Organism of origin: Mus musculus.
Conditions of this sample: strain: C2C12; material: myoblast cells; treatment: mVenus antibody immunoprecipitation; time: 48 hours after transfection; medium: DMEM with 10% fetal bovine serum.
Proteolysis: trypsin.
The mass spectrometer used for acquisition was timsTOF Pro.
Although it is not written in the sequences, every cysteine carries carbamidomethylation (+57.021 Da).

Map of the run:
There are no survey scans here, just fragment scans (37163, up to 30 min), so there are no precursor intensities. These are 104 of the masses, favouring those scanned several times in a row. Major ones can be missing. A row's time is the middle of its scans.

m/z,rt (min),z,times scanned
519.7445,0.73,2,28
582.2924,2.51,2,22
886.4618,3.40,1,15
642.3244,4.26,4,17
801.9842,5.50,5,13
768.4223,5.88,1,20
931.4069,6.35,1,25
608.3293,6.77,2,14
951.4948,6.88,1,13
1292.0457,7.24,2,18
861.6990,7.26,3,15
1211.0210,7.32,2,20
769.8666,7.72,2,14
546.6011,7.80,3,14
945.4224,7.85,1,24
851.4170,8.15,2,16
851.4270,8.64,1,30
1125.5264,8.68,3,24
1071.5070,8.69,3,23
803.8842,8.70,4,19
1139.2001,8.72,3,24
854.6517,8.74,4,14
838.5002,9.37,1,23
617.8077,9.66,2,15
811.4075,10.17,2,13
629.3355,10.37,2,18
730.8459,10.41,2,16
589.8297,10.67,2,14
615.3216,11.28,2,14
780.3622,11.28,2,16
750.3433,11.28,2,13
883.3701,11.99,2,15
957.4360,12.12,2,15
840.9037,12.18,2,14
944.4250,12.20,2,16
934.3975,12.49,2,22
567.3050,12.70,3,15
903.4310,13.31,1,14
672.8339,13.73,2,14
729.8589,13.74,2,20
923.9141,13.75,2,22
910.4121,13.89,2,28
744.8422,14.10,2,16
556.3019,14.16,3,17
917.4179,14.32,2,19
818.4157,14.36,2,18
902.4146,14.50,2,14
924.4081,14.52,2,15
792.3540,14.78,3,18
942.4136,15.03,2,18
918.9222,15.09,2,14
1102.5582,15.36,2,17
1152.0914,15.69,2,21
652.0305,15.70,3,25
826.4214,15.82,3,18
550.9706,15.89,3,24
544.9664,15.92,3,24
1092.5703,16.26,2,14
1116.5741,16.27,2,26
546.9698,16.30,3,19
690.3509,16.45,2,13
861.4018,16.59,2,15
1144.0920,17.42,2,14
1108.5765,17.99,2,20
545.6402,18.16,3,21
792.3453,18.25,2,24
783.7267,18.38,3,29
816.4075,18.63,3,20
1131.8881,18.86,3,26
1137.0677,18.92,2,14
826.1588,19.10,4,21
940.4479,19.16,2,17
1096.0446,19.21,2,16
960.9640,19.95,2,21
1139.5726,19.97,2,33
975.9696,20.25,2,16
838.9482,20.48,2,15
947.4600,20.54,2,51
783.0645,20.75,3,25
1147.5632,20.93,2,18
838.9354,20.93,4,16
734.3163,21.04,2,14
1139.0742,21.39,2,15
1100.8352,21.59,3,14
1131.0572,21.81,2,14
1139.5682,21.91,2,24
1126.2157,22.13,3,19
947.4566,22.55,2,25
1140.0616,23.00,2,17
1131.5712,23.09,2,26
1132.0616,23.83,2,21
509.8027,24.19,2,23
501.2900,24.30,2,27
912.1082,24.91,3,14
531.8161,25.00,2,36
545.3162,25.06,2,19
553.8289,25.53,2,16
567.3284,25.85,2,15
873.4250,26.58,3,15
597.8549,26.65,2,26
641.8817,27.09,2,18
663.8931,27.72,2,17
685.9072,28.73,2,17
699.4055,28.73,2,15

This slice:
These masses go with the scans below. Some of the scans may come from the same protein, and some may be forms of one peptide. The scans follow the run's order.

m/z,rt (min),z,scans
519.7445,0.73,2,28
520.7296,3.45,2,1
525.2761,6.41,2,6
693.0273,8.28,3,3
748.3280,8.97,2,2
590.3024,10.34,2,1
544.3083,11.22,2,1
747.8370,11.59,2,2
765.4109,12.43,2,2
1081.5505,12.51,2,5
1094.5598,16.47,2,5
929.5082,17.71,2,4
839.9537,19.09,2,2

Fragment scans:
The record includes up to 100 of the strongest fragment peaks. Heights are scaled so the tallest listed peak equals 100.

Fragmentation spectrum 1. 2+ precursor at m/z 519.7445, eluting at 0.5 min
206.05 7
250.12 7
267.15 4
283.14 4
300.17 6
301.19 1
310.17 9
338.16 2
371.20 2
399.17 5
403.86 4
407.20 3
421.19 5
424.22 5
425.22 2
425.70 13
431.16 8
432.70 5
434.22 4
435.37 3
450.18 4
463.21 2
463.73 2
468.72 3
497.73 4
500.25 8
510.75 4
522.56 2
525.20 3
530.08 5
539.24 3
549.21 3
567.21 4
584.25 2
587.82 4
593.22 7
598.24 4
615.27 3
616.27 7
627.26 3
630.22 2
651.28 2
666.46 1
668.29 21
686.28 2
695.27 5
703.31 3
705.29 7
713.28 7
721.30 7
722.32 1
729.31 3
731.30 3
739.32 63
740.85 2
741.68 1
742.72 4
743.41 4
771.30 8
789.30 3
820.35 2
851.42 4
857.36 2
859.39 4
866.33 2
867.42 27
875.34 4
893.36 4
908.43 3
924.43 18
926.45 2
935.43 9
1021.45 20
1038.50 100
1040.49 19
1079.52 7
Assignment: NGKAEDNYK
Estimated confidence: confident, 99%
Next best: none found
Fragment assignments: {"b3-17": 283.14, "b3": 300.17, "y2": 310.17, "b4": 371.20, "y3-17": 407.20, "y3": 424.22, "y7-17^2": 425.70, "y7^2": 434.22, "b5": 500.25, "prec-18^2": 510.75, "y4": 539.24, "b6-17": 598.24, "b6": 615.27, "y5": 668.29, "b7": 729.31, "y6": 739.32, "y7": 867.42, "b8-17": 875.34, "y8": 924.43}

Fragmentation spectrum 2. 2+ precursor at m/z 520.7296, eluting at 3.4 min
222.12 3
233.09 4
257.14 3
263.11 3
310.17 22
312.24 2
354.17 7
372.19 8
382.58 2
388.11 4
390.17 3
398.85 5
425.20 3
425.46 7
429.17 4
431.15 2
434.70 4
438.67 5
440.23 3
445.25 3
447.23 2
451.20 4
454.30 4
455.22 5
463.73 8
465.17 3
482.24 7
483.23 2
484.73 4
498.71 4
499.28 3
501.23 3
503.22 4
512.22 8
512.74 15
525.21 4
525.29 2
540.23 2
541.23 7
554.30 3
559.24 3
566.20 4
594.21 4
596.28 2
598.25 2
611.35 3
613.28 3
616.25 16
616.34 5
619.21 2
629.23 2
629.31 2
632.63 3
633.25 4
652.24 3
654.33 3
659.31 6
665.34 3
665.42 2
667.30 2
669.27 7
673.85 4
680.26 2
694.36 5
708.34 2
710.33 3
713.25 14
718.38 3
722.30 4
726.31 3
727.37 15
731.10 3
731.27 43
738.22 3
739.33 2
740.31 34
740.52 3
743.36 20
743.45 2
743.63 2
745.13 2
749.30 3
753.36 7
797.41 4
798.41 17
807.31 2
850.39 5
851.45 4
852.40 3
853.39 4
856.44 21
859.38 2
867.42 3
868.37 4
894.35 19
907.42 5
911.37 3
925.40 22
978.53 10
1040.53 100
Assignment: N[Deamidated]GKAEDN[Deamidated]YK
Estimated confidence: confident, 99%
Next best: none found
Fragment assignments: {"y2": 310.17, "b4-18": 354.17, "b4": 372.19, "y3": 425.20, "y7^2": 434.70, "b8-18^2": 438.67, "b5-18": 483.23, "b5": 501.23, "prec-17^2": 512.22, "y4": 540.23, "b6-18": 598.25, "b6": 616.25, "y5-17": 652.24, "y5": 669.27, "y6-18": 722.30, "b7": 731.27, "y6": 740.31, "y7-18": 850.39, "b8": 894.35, "y8-18": 907.42}

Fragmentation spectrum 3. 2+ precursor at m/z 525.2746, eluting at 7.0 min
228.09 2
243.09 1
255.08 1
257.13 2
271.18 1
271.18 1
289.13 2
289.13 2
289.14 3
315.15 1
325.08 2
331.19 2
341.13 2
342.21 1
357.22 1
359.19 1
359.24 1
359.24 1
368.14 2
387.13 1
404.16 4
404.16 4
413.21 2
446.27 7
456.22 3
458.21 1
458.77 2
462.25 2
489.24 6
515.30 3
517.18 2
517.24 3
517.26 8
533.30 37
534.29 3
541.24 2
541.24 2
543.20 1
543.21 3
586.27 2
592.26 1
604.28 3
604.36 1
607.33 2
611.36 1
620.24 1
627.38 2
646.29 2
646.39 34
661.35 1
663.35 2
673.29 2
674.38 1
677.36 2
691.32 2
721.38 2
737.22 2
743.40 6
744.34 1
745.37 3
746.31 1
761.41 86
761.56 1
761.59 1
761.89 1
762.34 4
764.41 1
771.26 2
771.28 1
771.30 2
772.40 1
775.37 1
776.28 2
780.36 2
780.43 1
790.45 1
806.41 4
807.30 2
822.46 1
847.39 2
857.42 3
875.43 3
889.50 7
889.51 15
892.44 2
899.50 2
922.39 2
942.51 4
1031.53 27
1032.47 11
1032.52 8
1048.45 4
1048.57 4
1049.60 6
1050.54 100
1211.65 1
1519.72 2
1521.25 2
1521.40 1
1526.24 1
Assignment: KCDVTSALR
Estimated confidence: probable, 90%
Next best: CKDVTSALR (unlikely, 5%)
The order of two neighbouring residues is in doubt.
From: Neurofilament heavy polypeptide (Nefh, P19246)
Fragment assignments (top candidate): {"y2-17": 271.18, "b2": 289.13, "y3-17": 342.21, "y3": 359.24, "b3-17": 387.13, "b3": 404.16, "y4": 446.27, "b5-18": 586.27, "b5": 604.28, "y6": 646.39, "b6-18": 673.29, "b6": 691.32, "y7-18": 743.40, "b7-18": 744.34, "y7": 761.41, "b7": 762.34, "b8-18": 857.42, "b8": 875.43}

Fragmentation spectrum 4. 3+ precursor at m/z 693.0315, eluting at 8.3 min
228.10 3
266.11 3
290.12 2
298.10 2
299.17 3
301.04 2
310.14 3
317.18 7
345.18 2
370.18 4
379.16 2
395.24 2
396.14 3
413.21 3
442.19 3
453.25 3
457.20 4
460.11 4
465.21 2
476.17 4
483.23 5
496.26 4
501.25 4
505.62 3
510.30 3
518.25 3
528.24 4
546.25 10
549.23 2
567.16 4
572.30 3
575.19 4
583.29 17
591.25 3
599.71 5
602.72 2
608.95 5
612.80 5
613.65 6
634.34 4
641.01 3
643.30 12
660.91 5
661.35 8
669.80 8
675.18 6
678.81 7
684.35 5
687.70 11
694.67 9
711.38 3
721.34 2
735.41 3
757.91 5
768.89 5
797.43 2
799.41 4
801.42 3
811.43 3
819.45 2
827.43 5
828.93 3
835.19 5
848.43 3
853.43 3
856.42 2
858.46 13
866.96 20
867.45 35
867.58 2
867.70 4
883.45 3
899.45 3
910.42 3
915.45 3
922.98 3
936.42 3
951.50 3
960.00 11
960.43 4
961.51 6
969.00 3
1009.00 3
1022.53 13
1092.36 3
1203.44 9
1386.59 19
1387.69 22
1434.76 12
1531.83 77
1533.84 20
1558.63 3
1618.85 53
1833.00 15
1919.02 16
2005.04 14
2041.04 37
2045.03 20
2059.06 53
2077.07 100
Assignment: ASSVNSPLGNKPQTLSPSHR
Estimated confidence: confident, 99%
Next best: none found
From: Zinc finger C2HC domain-containing protein 1A (Zc2hc1a, Q8BJH1)
Fragment assignments: {"b3-18": 228.10, "a4": 317.18, "b4": 345.18, "b5-17": 442.19, "y4": 496.26, "int. PLGNK": 510.30, "a6": 518.25, "b6-18": 528.24, "b6": 546.25, "y5": 583.29, "b7": 643.30, "y12^2": 661.35, "y14-17^2": 757.91, "y7": 797.43, "y15-17^2": 801.42, "y16-17^2": 858.46, "y16^2": 866.96, "y16^2 iso1": 867.45, "b18^2": 883.45, "b10-17": 910.42, "y18-17^2": 951.50, "y18^2": 960.00, "y9": 1022.53, "y13": 1434.76, "y14": 1531.83, "y15": 1618.85, "y18": 1919.02, "prec": 2077.07}

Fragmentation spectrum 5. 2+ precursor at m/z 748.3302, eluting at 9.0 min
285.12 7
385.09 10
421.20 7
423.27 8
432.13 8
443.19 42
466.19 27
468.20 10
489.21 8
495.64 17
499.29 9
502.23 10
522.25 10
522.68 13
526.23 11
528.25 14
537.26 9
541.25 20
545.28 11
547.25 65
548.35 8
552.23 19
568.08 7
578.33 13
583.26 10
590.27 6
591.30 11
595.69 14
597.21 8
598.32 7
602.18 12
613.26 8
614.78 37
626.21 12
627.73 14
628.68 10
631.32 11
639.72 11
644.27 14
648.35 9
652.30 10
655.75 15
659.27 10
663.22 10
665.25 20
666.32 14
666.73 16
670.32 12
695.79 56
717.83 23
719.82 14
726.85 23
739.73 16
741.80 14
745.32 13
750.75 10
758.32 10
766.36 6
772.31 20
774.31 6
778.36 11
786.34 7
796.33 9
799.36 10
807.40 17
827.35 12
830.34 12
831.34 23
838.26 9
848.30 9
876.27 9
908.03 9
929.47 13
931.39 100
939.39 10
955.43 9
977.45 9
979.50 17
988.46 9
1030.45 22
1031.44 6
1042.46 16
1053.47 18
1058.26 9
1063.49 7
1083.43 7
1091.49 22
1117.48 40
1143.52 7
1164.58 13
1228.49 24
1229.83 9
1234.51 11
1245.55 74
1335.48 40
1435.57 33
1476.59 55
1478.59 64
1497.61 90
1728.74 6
Assignment: SYQSVTCQVTHEG
Estimated confidence: confident, 99%
Next best: none found
Fragment assignments: {"y4": 443.19, "b4": 466.19, "int. VTCQ": 489.21, "b5-18": 547.25, "y6-18": 652.30, "b6": 666.32, "y6": 670.32, "y7": 830.34, "y8": 931.39, "y9": 1030.45, "b9": 1053.47, "y10": 1117.48, "y11": 1245.55}

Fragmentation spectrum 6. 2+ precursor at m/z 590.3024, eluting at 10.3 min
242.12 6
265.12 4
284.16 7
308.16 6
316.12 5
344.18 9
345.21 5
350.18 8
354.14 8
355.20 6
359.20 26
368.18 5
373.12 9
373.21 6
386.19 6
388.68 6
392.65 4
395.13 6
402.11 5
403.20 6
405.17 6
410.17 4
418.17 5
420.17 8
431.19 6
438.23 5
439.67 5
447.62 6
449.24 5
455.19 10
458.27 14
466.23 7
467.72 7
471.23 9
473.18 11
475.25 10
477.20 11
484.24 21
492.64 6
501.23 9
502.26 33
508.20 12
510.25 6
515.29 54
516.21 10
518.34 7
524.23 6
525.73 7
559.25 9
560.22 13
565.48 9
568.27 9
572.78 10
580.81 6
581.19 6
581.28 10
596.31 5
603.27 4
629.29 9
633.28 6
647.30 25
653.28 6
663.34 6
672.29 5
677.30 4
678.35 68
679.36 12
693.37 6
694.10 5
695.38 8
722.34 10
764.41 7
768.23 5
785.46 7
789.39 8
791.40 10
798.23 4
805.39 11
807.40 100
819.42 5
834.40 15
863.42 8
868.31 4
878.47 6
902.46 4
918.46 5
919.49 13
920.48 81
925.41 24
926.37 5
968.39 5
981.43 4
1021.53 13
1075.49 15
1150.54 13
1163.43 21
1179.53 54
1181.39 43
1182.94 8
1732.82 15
Assignment: ASTLEYGVPSR
Estimated confidence: likely, 75%
Next best: none found
Fragment assignments: {"b3-18": 242.12, "int. VPS": 284.16, "int. TLE": 344.18, "b4-18": 355.20, "y3": 359.20, "b4": 373.21, "y4": 458.27, "b5-18": 484.24, "b5": 502.26, "y5": 515.29, "b6-18": 647.30, "y6": 678.35, "b7": 722.34, "y7-18": 789.39, "y7": 807.40, "y8-18": 902.46, "b9": 918.46, "y8": 920.48, "y9": 1021.53}

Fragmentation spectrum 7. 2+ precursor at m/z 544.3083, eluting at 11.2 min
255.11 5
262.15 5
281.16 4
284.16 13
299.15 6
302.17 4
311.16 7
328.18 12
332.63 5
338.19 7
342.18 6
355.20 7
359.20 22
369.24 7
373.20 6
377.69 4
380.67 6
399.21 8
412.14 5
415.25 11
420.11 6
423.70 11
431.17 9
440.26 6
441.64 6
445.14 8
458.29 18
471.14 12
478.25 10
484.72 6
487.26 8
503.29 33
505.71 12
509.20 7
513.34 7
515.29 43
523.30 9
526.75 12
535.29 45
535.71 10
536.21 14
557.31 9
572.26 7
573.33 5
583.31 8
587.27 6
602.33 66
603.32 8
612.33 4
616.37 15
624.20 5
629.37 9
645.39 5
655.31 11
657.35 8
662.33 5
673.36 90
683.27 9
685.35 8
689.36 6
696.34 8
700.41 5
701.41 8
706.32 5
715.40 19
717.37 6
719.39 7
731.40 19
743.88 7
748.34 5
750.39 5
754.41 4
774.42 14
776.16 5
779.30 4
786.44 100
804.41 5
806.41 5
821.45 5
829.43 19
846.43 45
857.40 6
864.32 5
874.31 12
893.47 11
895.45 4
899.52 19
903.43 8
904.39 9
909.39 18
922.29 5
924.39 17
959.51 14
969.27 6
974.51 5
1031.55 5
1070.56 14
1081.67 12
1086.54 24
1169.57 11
Assignment: TSLLASGVPSR
Estimated confidence: likely, 75%
Next best: none found
Fragment assignments: {"y2": 262.15, "b3-18": 284.16, "b3": 302.17, "y7-18^2": 328.18, "y3": 359.20, "b4": 415.25, "y4-18": 440.26, "y5": 515.29, "prec-18^2": 535.29, "b6": 573.33, "y6": 602.33, "b7-18": 612.33, "y7": 673.36, "y8": 786.44, "y9": 899.52}

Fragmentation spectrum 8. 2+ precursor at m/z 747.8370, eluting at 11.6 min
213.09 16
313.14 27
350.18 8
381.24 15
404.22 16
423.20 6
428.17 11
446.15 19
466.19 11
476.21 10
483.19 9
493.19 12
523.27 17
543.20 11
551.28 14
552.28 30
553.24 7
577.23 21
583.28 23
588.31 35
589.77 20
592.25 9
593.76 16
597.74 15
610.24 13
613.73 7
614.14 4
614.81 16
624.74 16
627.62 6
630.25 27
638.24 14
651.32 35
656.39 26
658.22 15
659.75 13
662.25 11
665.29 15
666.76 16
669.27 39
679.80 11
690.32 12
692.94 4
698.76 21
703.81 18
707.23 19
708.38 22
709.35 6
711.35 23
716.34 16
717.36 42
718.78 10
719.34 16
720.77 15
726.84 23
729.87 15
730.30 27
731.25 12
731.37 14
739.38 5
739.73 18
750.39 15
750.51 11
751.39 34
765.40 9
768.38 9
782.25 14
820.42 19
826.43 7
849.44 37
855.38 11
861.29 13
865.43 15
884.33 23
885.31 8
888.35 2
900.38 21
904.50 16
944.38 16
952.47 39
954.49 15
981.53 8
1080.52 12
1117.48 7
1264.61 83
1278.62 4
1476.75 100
Assignment: DDPSQSTNVFGEAK
Estimated confidence: possible, 40%
Next best: none found
Fragment assignments: {"y4": 404.22, "b5": 543.20, "y5": 551.28, "y13^2": 690.32, "y8": 865.43, "b9": 944.38, "y9": 952.47, "y10": 1080.52, "y12": 1264.61}

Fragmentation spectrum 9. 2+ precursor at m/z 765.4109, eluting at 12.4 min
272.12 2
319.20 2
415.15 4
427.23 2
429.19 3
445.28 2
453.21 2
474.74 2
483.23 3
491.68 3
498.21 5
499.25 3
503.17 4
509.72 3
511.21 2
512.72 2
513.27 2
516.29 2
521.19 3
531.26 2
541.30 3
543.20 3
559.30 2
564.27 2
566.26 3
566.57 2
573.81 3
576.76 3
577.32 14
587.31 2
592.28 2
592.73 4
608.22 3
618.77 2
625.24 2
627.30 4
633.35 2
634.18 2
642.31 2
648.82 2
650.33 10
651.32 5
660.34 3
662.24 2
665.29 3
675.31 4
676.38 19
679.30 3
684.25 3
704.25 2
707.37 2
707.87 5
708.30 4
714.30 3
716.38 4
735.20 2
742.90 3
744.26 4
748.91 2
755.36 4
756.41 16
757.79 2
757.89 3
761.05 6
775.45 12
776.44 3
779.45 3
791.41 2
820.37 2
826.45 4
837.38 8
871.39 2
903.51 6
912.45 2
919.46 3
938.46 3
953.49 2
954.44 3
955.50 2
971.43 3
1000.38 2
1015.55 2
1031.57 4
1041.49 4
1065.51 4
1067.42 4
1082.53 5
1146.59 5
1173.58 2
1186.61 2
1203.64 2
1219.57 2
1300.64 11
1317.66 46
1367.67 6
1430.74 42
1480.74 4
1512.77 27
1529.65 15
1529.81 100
Assignment: VLNGN[Deamidated]QQVVETSLK
Estimated confidence: probable, 85%
Next best: VLN[Deamidated]GNQQVVETSLK (unlikely, 10%)
The doubt is over which residue is modified.
From: FMR1-interacting protein NUFIP2 (Nufip2, Q5F2E7)
Fragment assignments (top candidate): {"int. NGN[Deamidated]Q": 415.15, "b5": 499.25, "y9^2": 516.29, "y5-18": 559.30, "y10^2": 573.81, "y5": 577.32, "b6": 627.30, "y12-18^2": 650.33, "y6": 676.38, "y13-17^2": 707.37, "b7": 755.36, "prec-18^2": 756.41, "y7": 775.45, "y8": 903.51, "b9": 953.49, "y9": 1031.57, "b10-17": 1065.51, "b10": 1082.53, "y10": 1146.59, "y11-17": 1186.61, "y11": 1203.64, "y12-17": 1300.64, "y12": 1317.66, "y13": 1430.74, "prec": 1529.81}

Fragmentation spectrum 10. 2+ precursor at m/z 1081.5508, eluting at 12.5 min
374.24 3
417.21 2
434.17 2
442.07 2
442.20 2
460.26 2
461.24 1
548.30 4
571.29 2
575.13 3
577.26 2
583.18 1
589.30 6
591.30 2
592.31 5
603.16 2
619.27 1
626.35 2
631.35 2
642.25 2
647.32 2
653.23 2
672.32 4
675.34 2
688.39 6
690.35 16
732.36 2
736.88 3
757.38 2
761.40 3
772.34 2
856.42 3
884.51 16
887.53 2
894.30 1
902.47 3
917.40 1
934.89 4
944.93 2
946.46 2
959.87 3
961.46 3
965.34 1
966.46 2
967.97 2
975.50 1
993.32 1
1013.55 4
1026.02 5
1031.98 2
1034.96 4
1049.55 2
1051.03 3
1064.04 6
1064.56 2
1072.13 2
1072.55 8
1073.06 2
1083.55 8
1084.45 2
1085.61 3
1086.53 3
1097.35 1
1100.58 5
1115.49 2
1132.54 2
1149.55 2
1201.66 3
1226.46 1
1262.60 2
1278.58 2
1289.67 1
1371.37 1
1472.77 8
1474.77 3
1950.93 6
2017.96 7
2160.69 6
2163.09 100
Assignment: none found

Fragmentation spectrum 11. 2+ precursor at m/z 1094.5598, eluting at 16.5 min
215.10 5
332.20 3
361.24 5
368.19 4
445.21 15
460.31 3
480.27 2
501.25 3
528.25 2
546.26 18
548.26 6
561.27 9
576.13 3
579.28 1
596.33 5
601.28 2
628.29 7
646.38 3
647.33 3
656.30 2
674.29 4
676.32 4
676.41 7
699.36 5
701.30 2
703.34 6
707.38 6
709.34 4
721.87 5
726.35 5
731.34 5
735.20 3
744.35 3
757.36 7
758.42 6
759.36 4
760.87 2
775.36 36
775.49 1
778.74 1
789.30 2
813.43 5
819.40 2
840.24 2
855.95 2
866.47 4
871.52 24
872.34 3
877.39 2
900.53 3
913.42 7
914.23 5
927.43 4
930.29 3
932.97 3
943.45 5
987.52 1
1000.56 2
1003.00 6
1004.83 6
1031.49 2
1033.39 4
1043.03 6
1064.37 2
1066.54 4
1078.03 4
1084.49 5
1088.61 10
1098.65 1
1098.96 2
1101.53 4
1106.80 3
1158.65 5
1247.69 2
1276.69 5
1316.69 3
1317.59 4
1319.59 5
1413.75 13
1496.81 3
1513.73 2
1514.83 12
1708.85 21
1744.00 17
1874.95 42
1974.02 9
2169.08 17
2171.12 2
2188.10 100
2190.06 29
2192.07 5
Assignment: DVVMTQTPASASEPVGGTVTIK
Estimated confidence: likely, 75%
Next best: none found
Fragment assignments: {"b2": 215.10, "y3": 361.24, "b4": 445.21, "y4": 460.31, "b5-18": 528.25, "b5": 546.26, "b6-18": 656.30, "y15^2": 707.38, "b7-18": 757.36, "b7": 775.36, "y17-17^2": 813.43, "y9": 871.52, "b9": 943.45, "y20^2": 987.52, "y10": 1000.56, "b11-17": 1084.49, "b11": 1101.53, "y12": 1158.65, "y14": 1316.69, "b13": 1317.59, "y15": 1413.75, "y16-18": 1496.81, "b15": 1513.73, "y16": 1514.83, "y19": 1874.95, "y20": 1974.02, "prec": 2188.10}

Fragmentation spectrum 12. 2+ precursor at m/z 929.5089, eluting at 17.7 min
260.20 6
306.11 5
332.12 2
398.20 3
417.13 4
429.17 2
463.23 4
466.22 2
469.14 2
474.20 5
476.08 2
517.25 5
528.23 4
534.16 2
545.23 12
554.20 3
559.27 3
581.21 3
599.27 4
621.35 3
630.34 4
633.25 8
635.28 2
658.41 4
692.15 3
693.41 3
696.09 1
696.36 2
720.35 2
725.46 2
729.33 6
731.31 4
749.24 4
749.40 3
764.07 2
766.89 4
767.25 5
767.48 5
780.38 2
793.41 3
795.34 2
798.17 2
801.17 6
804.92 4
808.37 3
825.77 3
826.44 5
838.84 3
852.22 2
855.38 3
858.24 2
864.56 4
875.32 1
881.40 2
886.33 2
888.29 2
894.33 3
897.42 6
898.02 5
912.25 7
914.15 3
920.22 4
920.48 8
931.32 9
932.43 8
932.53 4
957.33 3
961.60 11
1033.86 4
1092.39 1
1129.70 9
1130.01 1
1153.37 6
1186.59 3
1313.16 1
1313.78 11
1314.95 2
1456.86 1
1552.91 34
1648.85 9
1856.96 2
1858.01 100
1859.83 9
Assignment: M[Oxidation]ASPAAPSPAPPPISPIIK
Estimated confidence: probable, 90%
Next best: none found
From: Cdc42 effector protein 1 (Cdc42ep1, Q91W92)
Fragment assignments: {"y2": 260.20, "b3": 306.11, "b5": 474.20, "a6": 517.25, "b6": 545.23, "b8": 729.33, "b9-18": 808.37, "y8": 864.56, "b10": 897.42, "y9": 961.60, "y11": 1129.70, "y13": 1313.78, "y16": 1552.91, "prec": 1858.01}

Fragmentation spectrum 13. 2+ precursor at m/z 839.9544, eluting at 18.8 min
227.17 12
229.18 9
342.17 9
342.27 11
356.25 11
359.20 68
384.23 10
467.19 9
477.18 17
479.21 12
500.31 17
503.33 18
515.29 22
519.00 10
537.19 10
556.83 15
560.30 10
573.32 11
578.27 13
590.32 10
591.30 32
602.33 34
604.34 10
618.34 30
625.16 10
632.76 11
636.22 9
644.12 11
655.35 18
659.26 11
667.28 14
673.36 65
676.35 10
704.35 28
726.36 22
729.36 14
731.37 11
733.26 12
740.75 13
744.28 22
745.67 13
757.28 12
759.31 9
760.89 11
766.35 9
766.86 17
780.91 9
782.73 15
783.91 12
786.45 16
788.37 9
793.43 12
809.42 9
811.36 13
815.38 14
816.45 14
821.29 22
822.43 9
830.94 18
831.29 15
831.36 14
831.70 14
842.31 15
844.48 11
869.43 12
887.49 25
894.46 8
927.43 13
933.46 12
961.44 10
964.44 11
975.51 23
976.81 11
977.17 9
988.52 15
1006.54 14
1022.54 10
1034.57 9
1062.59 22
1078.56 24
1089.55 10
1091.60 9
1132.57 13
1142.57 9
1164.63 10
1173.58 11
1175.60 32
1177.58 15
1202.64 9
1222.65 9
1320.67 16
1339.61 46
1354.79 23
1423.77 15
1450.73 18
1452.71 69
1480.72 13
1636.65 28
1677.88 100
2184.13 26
Assignment: LLIYSTSN[Deamidated]LASGVPSR
Estimated confidence: probable, 85%
Next best: LLIYSTSNLASGVPSR as its M+1 isotope (unlikely, 5%)
A deamidated peptide is hard to tell from a heavier isotope of the unmodified one.
From: Immunoglobulin kappa variable 4-80 (Igkv4-80, A0A075B5L7)
Fragment assignments (top candidate): {"b2": 227.17, "y3-17": 342.17, "y3": 359.20, "b4": 503.33, "y5": 515.29, "y6": 602.33, "y7-18": 655.35, "y7": 673.36, "y8": 786.45, "prec-18^2": 830.94, "y10": 988.52, "b9": 1006.54, "y11": 1089.55, "b11": 1164.63, "y14": 1452.71}

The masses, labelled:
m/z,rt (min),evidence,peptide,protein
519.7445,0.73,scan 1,NGKAEDNYK,-
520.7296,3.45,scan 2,N[Deamidated]GKAEDN[Deamidated]YK,-
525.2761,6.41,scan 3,KCDVTSALR,Nefh
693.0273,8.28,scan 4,ASSVNSPLGNKPQTLSPSHR,Zc2hc1a
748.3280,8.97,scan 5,SYQSVTCQVTHEG,-
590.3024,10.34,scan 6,ASTLEYGVPSR (uncertain),-
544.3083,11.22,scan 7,TSLLASGVPSR (uncertain),-
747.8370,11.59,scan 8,DDPSQSTNVFGEAK (only a guess),-
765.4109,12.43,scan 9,VLNGN[Deamidated]QQVVETSLK (site uncertain),Nufip2
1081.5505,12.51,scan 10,unlabelled,-
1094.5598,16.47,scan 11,DVVMTQTPASASEPVGGTVTIK (uncertain),-
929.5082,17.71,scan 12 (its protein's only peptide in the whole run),M[Oxidation]ASPAAPSPAPPPISPIIK,Cdc42ep1 (rests on one peptide)
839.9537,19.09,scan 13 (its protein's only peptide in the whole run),LLIYSTSN[Deamidated]LASGVPSR,Igkv4-80 (rests on one peptide)